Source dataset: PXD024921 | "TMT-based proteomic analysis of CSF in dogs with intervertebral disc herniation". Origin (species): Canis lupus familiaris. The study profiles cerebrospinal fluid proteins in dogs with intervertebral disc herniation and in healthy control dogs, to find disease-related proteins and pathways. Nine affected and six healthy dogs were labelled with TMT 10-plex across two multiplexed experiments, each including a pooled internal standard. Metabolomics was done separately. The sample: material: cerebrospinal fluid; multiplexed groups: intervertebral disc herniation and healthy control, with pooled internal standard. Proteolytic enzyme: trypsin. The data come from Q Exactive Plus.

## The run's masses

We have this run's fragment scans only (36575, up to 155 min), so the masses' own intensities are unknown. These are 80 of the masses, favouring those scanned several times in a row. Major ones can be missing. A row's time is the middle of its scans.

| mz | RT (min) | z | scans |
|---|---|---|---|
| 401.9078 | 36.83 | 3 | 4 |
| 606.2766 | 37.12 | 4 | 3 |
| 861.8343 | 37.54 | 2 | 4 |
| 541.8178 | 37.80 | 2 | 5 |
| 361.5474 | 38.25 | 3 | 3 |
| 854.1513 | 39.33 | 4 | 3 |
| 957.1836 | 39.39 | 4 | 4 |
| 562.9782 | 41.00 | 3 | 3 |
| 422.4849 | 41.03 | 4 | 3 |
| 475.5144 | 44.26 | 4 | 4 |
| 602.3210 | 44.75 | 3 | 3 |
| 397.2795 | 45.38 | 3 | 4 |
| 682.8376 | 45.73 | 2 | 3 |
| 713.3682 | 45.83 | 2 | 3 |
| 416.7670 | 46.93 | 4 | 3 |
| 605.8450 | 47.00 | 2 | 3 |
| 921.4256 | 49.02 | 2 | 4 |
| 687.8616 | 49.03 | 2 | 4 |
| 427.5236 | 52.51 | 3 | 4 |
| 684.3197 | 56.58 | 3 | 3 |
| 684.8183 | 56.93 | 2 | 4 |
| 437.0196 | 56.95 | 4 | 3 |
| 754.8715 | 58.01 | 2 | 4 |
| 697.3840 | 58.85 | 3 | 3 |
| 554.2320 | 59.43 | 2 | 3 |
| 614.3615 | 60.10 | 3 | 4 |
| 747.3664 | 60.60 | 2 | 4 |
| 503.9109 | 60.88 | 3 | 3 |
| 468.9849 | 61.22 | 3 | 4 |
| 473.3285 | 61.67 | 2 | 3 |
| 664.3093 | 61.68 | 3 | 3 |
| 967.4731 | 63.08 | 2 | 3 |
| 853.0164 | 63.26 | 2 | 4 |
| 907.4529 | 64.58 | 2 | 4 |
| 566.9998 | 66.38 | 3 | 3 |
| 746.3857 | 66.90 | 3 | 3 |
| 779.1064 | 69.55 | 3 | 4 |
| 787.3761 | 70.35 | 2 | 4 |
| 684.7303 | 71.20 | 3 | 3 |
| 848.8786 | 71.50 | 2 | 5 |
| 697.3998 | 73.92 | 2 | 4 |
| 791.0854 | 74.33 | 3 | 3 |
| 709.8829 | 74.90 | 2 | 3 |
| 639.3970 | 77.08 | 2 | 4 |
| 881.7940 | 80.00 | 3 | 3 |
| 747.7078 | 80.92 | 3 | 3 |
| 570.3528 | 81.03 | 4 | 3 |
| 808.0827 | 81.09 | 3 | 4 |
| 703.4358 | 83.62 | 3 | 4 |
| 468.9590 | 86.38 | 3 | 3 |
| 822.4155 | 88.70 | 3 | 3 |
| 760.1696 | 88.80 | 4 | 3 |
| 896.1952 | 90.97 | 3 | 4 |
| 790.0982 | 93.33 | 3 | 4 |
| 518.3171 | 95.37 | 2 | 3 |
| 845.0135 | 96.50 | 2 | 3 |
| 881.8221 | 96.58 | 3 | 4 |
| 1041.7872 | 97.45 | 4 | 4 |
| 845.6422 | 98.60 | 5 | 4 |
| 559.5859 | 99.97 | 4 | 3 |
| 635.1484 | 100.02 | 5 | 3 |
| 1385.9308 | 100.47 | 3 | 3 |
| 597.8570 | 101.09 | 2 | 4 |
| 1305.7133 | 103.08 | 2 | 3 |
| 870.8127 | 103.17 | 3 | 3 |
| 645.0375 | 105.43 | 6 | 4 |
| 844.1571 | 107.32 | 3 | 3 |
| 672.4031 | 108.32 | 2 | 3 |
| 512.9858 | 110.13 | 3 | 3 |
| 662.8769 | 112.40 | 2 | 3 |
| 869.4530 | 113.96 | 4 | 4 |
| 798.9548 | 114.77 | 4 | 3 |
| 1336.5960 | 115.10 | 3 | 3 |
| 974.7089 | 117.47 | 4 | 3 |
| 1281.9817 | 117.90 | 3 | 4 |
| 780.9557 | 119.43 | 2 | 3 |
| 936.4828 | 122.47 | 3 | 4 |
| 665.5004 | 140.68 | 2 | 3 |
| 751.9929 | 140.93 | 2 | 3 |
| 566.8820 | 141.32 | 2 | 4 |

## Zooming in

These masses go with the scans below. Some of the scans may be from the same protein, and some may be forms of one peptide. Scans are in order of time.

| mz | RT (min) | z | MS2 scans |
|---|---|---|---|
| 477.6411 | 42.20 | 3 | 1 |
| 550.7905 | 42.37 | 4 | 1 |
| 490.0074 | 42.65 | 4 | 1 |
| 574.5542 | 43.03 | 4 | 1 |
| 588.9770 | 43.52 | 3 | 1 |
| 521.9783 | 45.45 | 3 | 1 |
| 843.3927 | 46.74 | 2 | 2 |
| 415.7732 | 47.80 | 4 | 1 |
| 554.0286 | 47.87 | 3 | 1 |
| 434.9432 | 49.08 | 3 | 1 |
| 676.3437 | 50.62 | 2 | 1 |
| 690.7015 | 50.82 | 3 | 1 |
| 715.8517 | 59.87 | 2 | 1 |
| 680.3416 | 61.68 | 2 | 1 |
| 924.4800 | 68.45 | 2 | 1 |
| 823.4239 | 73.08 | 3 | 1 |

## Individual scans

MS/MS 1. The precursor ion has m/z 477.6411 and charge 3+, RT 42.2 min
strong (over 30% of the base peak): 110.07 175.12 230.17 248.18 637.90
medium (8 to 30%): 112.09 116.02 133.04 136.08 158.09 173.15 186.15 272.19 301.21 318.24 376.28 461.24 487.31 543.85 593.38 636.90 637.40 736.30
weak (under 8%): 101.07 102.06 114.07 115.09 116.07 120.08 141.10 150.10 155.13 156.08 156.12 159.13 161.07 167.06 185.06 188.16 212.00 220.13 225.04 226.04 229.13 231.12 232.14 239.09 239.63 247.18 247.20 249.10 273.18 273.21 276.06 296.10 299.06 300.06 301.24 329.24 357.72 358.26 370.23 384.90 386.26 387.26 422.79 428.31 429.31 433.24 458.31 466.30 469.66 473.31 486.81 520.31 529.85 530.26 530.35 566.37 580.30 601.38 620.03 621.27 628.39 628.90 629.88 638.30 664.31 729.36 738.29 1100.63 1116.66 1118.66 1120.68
Candidate sequences:
* [TMT6plex]-KK[TMT6plex]EELVAR | possible, 55%
* K[TMT6plex]K[TMT6plex]EELVAR | unlikely, 10%
The fragments leave the site open.
Source protein: Secretogranin-1 (SHLD1, A0A8C0QEE4), if the peptide is right
Fragment matches under the best match: 230.17 = tag ion, 175.12 = y1, 487.31 = b4(2+), 543.85 = b5(2+), 593.38 = b6(2+), 158.09 = y1-NH3, 112.09 = imm R-NH3, 102.06 = imm E, 628.90 = b7(2+), 358.26 = b1, 422.79 = b3(2+), 229.13 = y2-NH3, 458.31 = y4

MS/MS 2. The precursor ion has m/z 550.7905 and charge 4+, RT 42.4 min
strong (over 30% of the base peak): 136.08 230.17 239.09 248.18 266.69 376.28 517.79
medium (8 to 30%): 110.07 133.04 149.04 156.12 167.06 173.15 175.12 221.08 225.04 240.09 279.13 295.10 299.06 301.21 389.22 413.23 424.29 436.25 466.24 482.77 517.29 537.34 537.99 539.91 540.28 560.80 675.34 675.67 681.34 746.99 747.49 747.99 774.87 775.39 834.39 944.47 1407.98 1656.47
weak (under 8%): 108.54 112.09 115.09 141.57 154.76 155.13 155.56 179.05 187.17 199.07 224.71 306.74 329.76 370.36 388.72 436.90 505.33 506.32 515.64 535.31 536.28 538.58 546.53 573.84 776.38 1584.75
Candidate sequences:
* [TMT6plex]-APRPPSEDSQEEDK[TMT6plex]R picked at isotope +1 | confident, 99%
Source protein: Secretogranin-1 (SHLD1, A0A8C0QEE4)
Fragment matches: 230.17 = tag ion, 266.69 = y2(2+), 517.79 = y6(2+)+i, 175.12 = y1, 834.39 = b13(2+), 517.29 = y6(2+), 301.21 = b1, 482.77 = b7(2+), 774.87 = y11(2+), 560.80 = y7(2+), 389.22 = y4(2+)+i, 537.34 = b3-NH3, 540.28 = b8(2+), 388.72 = y4(2+), 112.09 = imm R-NH3

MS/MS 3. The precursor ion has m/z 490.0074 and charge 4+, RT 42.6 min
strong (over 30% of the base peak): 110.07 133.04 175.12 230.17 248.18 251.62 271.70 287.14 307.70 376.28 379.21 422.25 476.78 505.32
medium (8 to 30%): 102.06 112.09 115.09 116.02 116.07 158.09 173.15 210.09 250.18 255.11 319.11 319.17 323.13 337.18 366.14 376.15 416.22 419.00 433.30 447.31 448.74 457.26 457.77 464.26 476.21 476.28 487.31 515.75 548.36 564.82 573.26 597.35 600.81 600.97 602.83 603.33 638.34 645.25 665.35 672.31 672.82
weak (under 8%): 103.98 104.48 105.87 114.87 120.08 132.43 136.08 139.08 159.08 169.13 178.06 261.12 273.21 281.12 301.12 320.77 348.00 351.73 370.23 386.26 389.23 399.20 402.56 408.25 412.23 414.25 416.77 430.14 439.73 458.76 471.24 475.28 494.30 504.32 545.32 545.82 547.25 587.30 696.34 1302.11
Candidate sequences:
* [TMT6plex]-LRDPTDASDANRPSGR | confident, 99%
Source protein: Secretogranin-1 (SHLD1, A0A8C0QEE4)
Fragment matches: 230.17 = tag ion, 379.21 = y7(2+), 307.70 = b3(2+), 175.12 = y1, 416.22 = y4, 464.26 = b6(2+), 600.81 = b9(2+), 597.35 = b3-NH3, 515.75 = y10(2+), 672.31 = y13(2+), 573.26 = y11(2+), 250.18 = b2(2+), 112.09 = imm R-NH3, 158.09 = y1-NH3, 319.17 = y3, 399.20 = y4-NH3

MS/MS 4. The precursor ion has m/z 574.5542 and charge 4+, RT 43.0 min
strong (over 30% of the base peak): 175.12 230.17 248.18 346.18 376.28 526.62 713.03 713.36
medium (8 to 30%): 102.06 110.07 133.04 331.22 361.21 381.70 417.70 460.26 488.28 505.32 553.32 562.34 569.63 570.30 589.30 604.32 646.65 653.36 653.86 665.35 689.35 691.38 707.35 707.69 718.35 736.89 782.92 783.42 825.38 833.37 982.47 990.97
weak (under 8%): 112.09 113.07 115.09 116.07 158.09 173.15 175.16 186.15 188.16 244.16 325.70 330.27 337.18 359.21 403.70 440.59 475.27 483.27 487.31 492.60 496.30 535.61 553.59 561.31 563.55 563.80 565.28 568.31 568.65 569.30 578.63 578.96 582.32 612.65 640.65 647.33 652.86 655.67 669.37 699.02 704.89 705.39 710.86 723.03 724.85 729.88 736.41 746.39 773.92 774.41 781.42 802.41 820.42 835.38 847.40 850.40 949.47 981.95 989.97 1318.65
Candidate sequences:
* [TMT6plex]-TEEEDRK[TMT6plex]EEEGEK[TMT6plex] | confident, 99%
Source protein: Secretogranin-1 (SHLD1, A0A8C0QEE4)
Fragment matches: 230.17 = tag ion, 526.62 = y9(3+), 376.28 = y1, 562.34 = y3, 102.06 = imm E, 488.28 = y8(3+), 718.35 = b4, 505.32 = y2, 665.35 = b7-NH3(2+), 589.30 = b3, 460.26 = b2, 833.37 = b5, 691.38 = y4, 653.86 = y7(2+), 570.30 = precursor-NH3(4+), 569.63 = y10(3+), 331.22 = b1, 487.31 = y2-H2O, 820.42 = y5, 640.65 = b12(3+), 535.61 = b9(3+), 612.65 = y11(3+), 561.31 = a3, 492.60 = b8(3+), 578.96 = b10(3+)+i, 112.09 = imm R-NH3, 578.63 = b10(3+), 729.88 = b8-NH3(2+), 655.67 = y12(3+), 802.41 = y5-H2O, 244.16 = y2-H2O(2+), 949.47 = y6

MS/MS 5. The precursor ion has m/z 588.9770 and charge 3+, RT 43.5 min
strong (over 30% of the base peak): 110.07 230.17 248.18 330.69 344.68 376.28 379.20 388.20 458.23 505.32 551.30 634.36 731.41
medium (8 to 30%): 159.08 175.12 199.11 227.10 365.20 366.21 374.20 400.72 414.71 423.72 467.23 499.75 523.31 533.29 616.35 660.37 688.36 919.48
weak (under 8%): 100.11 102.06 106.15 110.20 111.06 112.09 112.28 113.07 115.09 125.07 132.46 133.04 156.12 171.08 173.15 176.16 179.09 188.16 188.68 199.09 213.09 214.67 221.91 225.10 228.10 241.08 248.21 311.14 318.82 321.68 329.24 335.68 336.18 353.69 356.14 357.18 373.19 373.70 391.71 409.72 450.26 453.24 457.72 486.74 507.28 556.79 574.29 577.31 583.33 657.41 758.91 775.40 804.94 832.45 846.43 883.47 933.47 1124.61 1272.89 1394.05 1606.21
Candidate sequences:
* [TMT6plex]-YGTHSASTPEEK[TMT6plex] | confident, 99%
Source protein: Secretogranin-1 (SHLD1, A0A8C0QEE4)
Fragment matches: 110.07 = imm H, 731.41 = y4, 230.17 = tag ion, 379.20 = b5-H2O(2+), 388.20 = b5(2+), 344.68 = b4(2+), 551.30 = b3, 458.23 = b7-H2O(2+), 505.32 = y2, 376.28 = y1, 634.36 = y3, 366.21 = y4(2+), 414.71 = b6-H2O(2+), 423.72 = b6(2+), 199.11 = int TP, 688.36 = b4, 227.10 = int PE, 467.23 = b7(2+), 523.31 = a3, 660.37 = a4, 159.08 = int GT, 616.35 = y3-H2O, 919.48 = y6, 533.29 = b3-H2O, 102.06 = imm E, 450.26 = b2, 846.43 = b6, 832.45 = y5, 356.14 = int PEE, 335.68 = b4-H2O(2+), 225.10 = int HS

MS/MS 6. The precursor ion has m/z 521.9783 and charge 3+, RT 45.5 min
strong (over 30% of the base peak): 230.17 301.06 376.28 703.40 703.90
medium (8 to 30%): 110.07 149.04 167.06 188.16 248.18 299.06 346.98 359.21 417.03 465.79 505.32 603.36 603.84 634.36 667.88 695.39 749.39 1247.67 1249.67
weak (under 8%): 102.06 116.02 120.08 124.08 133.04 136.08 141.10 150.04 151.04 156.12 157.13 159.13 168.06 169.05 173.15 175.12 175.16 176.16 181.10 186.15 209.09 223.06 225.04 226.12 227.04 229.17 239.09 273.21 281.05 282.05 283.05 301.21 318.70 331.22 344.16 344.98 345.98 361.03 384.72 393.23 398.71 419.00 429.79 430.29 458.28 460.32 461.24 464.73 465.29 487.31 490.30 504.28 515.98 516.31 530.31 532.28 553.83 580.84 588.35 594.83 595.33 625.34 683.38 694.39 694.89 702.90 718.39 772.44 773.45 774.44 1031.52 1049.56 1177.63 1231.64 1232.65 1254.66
Candidate sequences:
* [TMT6plex]-EVK[TMT6plex]DEEK[TMT6plex] | confident, 99%
Source protein: Secretogranin-1 (SHLD1, A0A8C0QEE4)
Fragment matches: 230.17 = tag ion, 376.28 = y1, 465.79 = b4(2+), 634.36 = y3, 359.21 = b1, 603.36 = y6(2+), 505.32 = y2, 749.39 = y4, 331.22 = a1, 102.06 = imm E, 458.28 = b2, 553.83 = y5(2+), 530.31 = b5(2+), 516.31 = precursor-NH3(3+), 430.29 = a2, 595.33 = b6(2+)+i, 487.31 = y2-H2O, 594.83 = b6(2+), 515.98 = precursor-H2O(3+)

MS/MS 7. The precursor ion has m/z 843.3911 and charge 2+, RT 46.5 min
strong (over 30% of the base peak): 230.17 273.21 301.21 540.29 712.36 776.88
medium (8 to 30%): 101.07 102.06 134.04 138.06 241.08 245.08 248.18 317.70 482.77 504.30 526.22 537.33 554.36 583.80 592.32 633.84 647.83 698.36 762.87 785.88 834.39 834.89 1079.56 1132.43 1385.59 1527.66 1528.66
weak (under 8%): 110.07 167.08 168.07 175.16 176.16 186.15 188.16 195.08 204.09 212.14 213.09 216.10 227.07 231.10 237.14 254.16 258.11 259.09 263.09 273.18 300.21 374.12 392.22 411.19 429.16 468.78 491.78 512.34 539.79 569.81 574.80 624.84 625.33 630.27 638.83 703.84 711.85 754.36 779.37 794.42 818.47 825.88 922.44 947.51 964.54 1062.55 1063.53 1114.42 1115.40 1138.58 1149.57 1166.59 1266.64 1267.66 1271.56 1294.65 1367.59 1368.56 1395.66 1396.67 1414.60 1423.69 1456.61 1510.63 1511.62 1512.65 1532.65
Candidate sequences:
* [TMT6plex]-APRPPSEDSQEED | confident, 99%
Source protein: Secretogranin-1 (SHLD1, A0A8C0QEE4)
Fragment matches: 540.29 = b8(2+), 230.17 = tag ion, 301.21 = b1, 712.36 = b11(2+), 776.88 = b12(2+), 273.21 = a1, 647.83 = b10(2+), 1385.59 = y12, 245.08 = y2-H2O, 834.89 = precursor-NH3(2+), 537.33 = b3-NH3, 834.39 = precursor-H2O(2+), 134.04 = y1, 1079.56 = b8, 102.06 = imm E, 241.08 = int EE-H2O, 482.77 = b7(2+), 1132.43 = y10, 554.36 = b3, 526.22 = int PPSED, 583.80 = b9(2+), 101.07 = imm Q, 254.16 = int PR, 1062.55 = b8-NH3, 216.10 = int SQ, 263.09 = y2, 1294.65 = b10, 818.47 = b6-NH3, 259.09 = int EE, 1149.57 = b9-NH3, 638.83 = b10-H2O(2+), 1114.42 = y10-H2O, 231.10 = int EE-CO, 411.19 = int PPSE, 258.11 = int QE, 574.80 = b9-H2O(2+), 1368.56 = y12-NH3, 1423.69 = b11, 947.51 = b7-NH3, 964.54 = b7, 429.16 = int PSED, 374.12 = y3-H2O, 1115.40 = y10-NH3, 703.84 = b11-NH3(2+)

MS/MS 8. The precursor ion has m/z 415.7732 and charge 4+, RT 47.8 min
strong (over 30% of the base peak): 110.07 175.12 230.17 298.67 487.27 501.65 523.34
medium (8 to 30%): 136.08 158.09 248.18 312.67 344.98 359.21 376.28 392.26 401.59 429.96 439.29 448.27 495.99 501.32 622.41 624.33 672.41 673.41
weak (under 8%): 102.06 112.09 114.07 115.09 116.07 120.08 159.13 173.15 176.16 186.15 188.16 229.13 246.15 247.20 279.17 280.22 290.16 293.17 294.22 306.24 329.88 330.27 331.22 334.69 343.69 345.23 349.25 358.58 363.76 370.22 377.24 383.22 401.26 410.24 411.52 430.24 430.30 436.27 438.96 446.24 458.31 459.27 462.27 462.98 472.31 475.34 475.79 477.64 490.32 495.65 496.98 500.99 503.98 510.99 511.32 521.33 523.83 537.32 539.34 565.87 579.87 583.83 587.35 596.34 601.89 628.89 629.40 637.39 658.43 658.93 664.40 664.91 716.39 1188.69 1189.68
Candidate sequences:
* [TMT6plex]-K[TMT6plex]K[TMT6plex]EELVAR | confident, 99%
Source protein: Secretogranin-1 (SHLD1, A0A8C0QEE4)
Fragment matches: 230.17 = tag ion, 175.12 = y1, 401.59 = b4(3+), 439.29 = b5(3+), 158.09 = y1-NH3, 495.99 = b7(3+), 472.31 = b6(3+), 112.09 = imm R-NH3, 458.31 = y4, 229.13 = y2-NH3, 358.58 = b3(3+), 537.32 = y7(2+), 601.89 = b4(2+), 587.35 = y5, 102.06 = imm E, 246.15 = y2, 345.23 = y3, 658.93 = b5(2+)+i, 411.52 = precursor-NH3(4+), 658.43 = b5(2+), 716.39 = y6, 294.22 = b1(2+)

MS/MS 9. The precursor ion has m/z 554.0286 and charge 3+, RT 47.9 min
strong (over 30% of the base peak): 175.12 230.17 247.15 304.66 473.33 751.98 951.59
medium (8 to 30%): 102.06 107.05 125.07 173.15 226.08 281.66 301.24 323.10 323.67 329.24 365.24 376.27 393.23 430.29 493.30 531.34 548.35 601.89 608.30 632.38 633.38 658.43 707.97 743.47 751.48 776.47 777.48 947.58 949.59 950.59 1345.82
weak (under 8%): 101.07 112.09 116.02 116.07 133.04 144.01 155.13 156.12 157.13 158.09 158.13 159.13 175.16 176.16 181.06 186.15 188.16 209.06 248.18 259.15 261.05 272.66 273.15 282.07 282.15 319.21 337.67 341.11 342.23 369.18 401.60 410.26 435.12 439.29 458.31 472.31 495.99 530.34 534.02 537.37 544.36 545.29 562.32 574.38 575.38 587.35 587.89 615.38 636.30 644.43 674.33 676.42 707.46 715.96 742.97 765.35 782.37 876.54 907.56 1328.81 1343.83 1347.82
The same neutral mass as scan 8, in a different charge state and at about the same time. Recurring here: that scan's b4(2+), b5(2+), y1, y4 and y5.
Candidate sequences:
* [TMT6plex]-K[TMT6plex]K[TMT6plex]EELVAR | probable, 90%
Source protein: Secretogranin-1 (SHLD1, A0A8C0QEE4)
Fragment matches: 230.17 = tag ion, 175.12 = y1, 548.35 = precursor-NH3(3+), 601.89 = b4(2+), 658.43 = b5(2+), 102.06 = imm E, 707.97 = b6(2+), 458.31 = y4, 158.09 = y1-NH3, 112.09 = imm R-NH3, 587.35 = y5, 537.37 = b3(2+)

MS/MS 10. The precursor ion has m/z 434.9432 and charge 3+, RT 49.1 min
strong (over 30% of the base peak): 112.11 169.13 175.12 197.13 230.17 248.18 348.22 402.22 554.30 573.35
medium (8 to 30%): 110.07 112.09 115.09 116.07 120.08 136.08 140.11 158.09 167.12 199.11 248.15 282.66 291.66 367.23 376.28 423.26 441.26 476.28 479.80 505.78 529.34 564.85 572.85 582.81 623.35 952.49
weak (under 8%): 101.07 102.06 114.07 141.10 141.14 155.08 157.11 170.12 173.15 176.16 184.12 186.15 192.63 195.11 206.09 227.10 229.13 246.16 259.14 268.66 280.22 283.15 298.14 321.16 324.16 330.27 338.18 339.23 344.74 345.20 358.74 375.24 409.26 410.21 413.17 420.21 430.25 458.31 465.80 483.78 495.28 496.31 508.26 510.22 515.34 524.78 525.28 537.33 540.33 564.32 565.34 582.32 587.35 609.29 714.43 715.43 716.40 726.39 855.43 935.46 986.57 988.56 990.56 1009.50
Compared with scan 8, the neutral mass is about 357.26 Da lighter. Recurring here: scan 8's y1, y2, y4, y5 and y6. Shifted by that mass, divided by the ion's charge: scan 8's b4(2+) to 423.26 (b3(2+) here), b5(2+) to 479.80 (b4(2+) here).
Candidate sequences:
* [TMT6plex]-K[TMT6plex]EELVAR | confident, 99%
Source protein: Secretogranin-1 (SHLD1, A0A8C0QEE4)
Fragment matches: 230.17 = tag ion, 175.12 = y1, 423.26 = b3(2+), 479.80 = b4(2+), 158.09 = y1-NH3, 112.09 = imm R-NH3, 564.85 = b6(2+), 529.34 = b5(2+), 358.74 = b2(2+), 458.31 = y4, 102.06 = imm E, 587.35 = y5, 716.40 = y6, 229.13 = y2-NH3, 157.11 = y1-H2O, 246.16 = y2
Probable second peptide in the scan: [TMT6plex]-HQSVFTVTR (3+, m/z 435.25): 375.24 = y3, 476.28 = y4, 582.32 = b3, 623.35 = y5

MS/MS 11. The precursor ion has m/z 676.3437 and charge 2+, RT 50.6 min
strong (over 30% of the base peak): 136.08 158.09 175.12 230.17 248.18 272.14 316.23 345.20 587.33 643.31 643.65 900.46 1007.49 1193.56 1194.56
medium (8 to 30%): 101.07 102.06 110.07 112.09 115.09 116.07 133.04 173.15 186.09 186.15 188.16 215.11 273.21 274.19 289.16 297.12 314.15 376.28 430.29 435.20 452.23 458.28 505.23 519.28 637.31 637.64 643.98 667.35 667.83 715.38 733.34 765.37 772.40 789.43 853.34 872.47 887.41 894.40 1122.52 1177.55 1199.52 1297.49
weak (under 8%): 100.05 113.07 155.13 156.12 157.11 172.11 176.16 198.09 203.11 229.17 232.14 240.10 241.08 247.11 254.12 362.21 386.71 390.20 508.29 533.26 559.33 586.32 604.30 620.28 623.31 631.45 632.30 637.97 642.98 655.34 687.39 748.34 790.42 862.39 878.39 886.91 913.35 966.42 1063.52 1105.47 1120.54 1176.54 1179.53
Candidate sequences:
* [TMT6plex]-DLEQGQYGGR | confident, 99%
Source protein: Secretogranin-1 (SHLD1, A0A8C0QEE4)
Fragment matches: 230.17 = tag ion, 345.20 = b1, 175.12 = y1, 1007.49 = y9, 587.33 = b3, 136.08 = imm Y, 158.09 = y1-NH3, 900.46 = b6, 272.14 = y3-NH3, 458.28 = b2, 765.37 = y7, 637.31 = y6, 715.38 = b4, 772.40 = b5, 112.09 = imm R-NH3, 894.40 = y8, 667.83 = precursor-NH3(2+), 186.09 = int QG, 102.06 = imm E, 435.20 = y4-NH3, 101.07 = imm Q, 289.16 = y3, 452.23 = y4, 872.47 = a6, 215.11 = y2-NH3, 430.29 = a2, 314.15 = int QGQ, 559.33 = a3, 1063.52 = b7, 748.34 = y7-NH3, 232.14 = y2, 687.39 = a4, 620.28 = y6-NH3, 1120.54 = b8, 157.11 = y1-H2O

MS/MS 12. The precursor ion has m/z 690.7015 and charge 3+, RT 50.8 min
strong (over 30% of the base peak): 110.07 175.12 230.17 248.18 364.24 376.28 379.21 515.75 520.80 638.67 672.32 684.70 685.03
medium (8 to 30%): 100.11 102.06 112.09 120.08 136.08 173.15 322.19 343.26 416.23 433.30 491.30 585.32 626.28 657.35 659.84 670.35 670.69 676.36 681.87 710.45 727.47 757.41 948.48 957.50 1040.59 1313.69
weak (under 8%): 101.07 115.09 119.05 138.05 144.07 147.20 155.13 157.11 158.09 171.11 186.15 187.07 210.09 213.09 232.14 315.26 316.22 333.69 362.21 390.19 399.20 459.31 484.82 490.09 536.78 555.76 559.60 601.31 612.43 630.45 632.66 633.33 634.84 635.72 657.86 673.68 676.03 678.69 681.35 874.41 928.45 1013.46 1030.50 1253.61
Compared with scan 3, the neutral mass is about 113.08 Da heavier. Shared peaks include scan 3's y1, y4, y7(2+), y10(2+) and y13(2+). Shifted by that mass, divided by the ion's charge: that scan's b3(2+) to 364.24 (b4(2+) here), b6(2+) to 520.80 (b7(2+) here), b9(2+) to 657.35 (b10(2+) here).
Candidate sequences:
* [TMT6plex]-LLRDPTDASDANRPSGR | probable, 90%
Source protein: Secretogranin-1 (SHLD1, A0A8C0QEE4)
Fragment matches: 230.17 = tag ion, 685.03 = precursor-NH3(3+), 379.21 = y7(2+), 515.75 = y10(2+), 672.32 = y13(2+), 364.24 = b4(2+), 175.12 = y1, 684.70 = precursor-H2O(3+), 520.80 = b7(2+), 416.23 = y4, 710.45 = b4-NH3, 1040.59 = b7, 727.47 = b4, 657.35 = b10(2+), 112.09 = imm R-NH3, 1313.69 = b10, 343.26 = b1, 757.41 = y7, 399.20 = y4-NH3, 1030.50 = y10, 157.11 = y1-H2O, 315.26 = a1, 232.14 = y2, 213.09 = int DP, 187.07 = int DA, 158.09 = y1-NH3

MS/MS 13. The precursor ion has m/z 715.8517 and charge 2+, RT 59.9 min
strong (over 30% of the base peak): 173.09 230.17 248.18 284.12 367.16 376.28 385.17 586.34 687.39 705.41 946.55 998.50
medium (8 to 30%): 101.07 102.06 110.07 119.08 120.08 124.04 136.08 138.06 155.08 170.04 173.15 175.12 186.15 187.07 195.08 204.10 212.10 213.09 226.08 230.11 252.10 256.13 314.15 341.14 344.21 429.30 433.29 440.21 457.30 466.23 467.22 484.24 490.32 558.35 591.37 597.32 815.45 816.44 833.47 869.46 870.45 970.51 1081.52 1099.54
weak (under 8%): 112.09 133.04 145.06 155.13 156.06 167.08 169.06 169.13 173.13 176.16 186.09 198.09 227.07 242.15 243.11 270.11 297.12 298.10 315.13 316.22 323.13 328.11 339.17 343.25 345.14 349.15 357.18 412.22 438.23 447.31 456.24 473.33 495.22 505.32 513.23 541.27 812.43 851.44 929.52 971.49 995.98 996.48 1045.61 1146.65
Candidate sequences:
* [TMT6plex]-NLEEPGETQNA | confident, 99%
Source protein: Secretogranin-1 (SHLD1, A0A8C0QEE4)
Fragment matches: 230.17 = tag ion, 586.34 = b3, 998.50 = b7, 344.21 = b1, 187.07 = y2-NH3, 457.30 = b2, 101.07 = imm Q, 102.06 = imm E, 869.46 = b6, 204.10 = y2, 558.35 = a3, 970.51 = a7, 429.30 = a2, 314.15 = y3-H2O, 851.44 = b6-H2O, 186.09 = y2-H2O, 315.13 = y3-NH3, 812.43 = b5, 316.22 = a1

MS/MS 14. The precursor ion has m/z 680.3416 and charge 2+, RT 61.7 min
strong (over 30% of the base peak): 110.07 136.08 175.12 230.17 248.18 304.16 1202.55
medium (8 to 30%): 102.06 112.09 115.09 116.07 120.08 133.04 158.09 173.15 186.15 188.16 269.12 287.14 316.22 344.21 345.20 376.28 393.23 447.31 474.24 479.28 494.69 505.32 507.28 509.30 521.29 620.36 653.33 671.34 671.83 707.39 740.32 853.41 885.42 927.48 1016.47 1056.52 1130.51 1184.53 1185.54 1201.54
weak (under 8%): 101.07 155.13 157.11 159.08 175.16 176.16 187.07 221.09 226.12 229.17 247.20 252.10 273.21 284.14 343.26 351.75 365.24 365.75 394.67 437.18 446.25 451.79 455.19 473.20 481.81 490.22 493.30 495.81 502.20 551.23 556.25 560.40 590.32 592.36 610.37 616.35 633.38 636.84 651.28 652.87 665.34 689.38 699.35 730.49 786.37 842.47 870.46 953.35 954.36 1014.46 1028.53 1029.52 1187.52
Candidate sequences:
* [TMT6plex]-NYLSYGEER | confident, 99%
Source protein: Secretogranin-1 (SHLD1, A0A8C0QEE4)
Fragment matches: 230.17 = tag ion, 175.12 = y1, 304.16 = y2, 136.08 = imm Y, 344.21 = b1, 507.28 = b2, 620.36 = b3, 158.09 = y1-NH3, 707.39 = b4, 1056.52 = b7, 112.09 = imm R-NH3, 102.06 = imm E, 479.28 = a2, 671.83 = precursor-NH3(2+), 927.48 = b6, 853.41 = y7, 287.14 = y2-NH3, 740.32 = y6, 671.34 = precursor-H2O(2+), 1016.47 = y8, 316.22 = a1, 870.46 = b5, 689.38 = b4-H2O, 1028.53 = a7, 842.47 = a5, 592.36 = a3, 490.22 = y4, 473.20 = y4-NH3, 157.11 = y1-H2O

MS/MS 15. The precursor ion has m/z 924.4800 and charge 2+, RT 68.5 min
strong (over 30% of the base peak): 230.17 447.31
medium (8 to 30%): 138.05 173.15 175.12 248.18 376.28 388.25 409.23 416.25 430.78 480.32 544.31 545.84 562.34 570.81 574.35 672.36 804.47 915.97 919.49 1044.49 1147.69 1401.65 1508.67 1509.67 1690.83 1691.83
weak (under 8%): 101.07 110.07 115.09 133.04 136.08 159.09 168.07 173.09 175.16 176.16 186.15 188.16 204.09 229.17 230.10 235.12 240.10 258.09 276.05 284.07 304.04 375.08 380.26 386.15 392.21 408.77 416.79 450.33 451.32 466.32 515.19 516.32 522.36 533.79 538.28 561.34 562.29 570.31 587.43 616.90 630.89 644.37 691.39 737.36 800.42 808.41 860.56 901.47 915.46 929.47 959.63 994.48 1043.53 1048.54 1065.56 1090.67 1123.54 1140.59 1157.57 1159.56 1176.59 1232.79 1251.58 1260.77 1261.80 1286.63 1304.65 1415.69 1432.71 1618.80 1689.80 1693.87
Candidate sequences:
* [TMT6plex]-WQQQEDLEDAK[TMT6plex] | confident, 99%
Source protein: Secretogranin-1 (SHLD1, A0A8C0QEE4)
Fragment matches: 230.17 = tag ion, 447.31 = y2, 376.28 = y1, 416.25 = b1, 1401.65 = b9, 1044.49 = b6, 544.31 = b2, 804.47 = y5, 672.36 = b3, 915.97 = precursor-NH3(2+), 388.25 = a1, 562.34 = y3, 919.49 = y6, 929.47 = b5, 691.39 = y4, 800.42 = b4, 1286.63 = b8, 101.07 = imm Q, 1048.54 = y7, 915.46 = precursor-H2O(2+), 1304.65 = y9, 516.32 = a2, 1176.59 = y8, 1432.71 = y10, 644.37 = a3, 1157.57 = b7, 1415.69 = y10-NH3, 1159.56 = y8-NH3, 901.47 = y6-H2O, 159.09 = imm W

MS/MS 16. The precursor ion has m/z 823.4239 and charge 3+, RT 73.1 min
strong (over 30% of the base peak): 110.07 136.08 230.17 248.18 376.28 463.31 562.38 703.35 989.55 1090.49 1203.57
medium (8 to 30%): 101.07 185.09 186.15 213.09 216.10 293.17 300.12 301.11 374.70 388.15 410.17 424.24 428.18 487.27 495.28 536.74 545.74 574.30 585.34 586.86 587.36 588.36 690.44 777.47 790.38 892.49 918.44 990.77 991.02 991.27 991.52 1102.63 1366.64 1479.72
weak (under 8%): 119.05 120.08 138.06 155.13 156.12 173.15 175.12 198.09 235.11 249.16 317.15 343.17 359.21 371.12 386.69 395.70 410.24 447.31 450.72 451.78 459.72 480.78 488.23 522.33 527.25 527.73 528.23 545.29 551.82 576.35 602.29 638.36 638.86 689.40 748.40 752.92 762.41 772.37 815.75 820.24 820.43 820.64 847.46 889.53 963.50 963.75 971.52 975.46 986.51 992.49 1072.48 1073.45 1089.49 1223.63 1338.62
Candidate sequences:
* [TMT6plex]-EGASESQGDLYLPDSQVSK[TMT6plex] | confident, 99%
Source protein: Secretogranin-1 (SHLD1, A0A8C0QEE4)
Fragment matches: 989.55 = y7, 136.08 = imm Y, 1090.49 = b9, 230.17 = tag ion, 463.31 = y2, 376.28 = y1, 703.35 = b5, 562.38 = y3, 1203.57 = b10, 777.47 = y5, 1366.64 = b11, 495.28 = y7(2+), 216.10 = int SQ, 213.09 = int PD, 487.27 = b3, 790.38 = b6, 428.18 = int PDSQ, 574.30 = b4, 1479.72 = b12, 301.11 = int QGD, 892.49 = y6, 388.15 = int SQGD, 1102.63 = y8, 690.44 = y4, 918.44 = b7, 101.07 = imm Q, 300.12 = int PDS, 185.09 = int PD-CO, 551.82 = y8(2+), 359.21 = b1, 527.25 = int PDSQV, 1073.45 = b9-NH3, 1072.48 = b9-H2O, 772.37 = b6-H2O, 975.46 = b8, 198.09 = int SQ-H2O

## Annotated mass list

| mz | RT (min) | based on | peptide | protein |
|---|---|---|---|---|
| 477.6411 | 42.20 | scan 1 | [TMT6plex]-KK[TMT6plex]EELVAR (uncertain) | SHLD1, if the peptide is right |
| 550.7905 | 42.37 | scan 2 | [TMT6plex]-APRPPSEDSQEEDK[TMT6plex]R picked at isotope +1 | SHLD1 |
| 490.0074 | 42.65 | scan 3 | [TMT6plex]-LRDPTDASDANRPSGR | SHLD1 |
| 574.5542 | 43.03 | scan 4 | [TMT6plex]-TEEEDRK[TMT6plex]EEEGEK[TMT6plex] | SHLD1 |
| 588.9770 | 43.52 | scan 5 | [TMT6plex]-YGTHSASTPEEK[TMT6plex] | SHLD1 |
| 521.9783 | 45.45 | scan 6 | [TMT6plex]-EVK[TMT6plex]DEEK[TMT6plex] | SHLD1 |
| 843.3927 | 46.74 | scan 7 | [TMT6plex]-APRPPSEDSQEED | SHLD1 |
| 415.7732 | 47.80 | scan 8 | [TMT6plex]-K[TMT6plex]K[TMT6plex]EELVAR | SHLD1 |
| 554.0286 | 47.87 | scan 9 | [TMT6plex]-K[TMT6plex]K[TMT6plex]EELVAR | SHLD1 |
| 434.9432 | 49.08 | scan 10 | [TMT6plex]-K[TMT6plex]EELVAR | SHLD1 |
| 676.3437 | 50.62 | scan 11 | [TMT6plex]-DLEQGQYGGR | SHLD1 |
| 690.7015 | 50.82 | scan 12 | [TMT6plex]-LLRDPTDASDANRPSGR | SHLD1 |
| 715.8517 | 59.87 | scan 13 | [TMT6plex]-NLEEPGETQNA | SHLD1 |
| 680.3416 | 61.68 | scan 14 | [TMT6plex]-NYLSYGEER | SHLD1 |
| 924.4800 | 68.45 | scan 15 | [TMT6plex]-WQQQEDLEDAK[TMT6plex] | SHLD1 |
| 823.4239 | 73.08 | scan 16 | [TMT6plex]-EGASESQGDLYLPDSQVSK[TMT6plex] | SHLD1 |

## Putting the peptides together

- Scans 2, 3, 4, 5, 6, 7, 8, 9, 10, 11, 12, 13, 14, 15 and 16: 14 peptides of Secretogranin-1 (SHLD1, A0A8C0QEE4). These scans cover residues 194-200, 212-228, 254-272, 282-294, 309-319, 331-350, 475-484, 491-505, 585-593 and 602-612 of its 796 residues. Scan 1 may belong here too.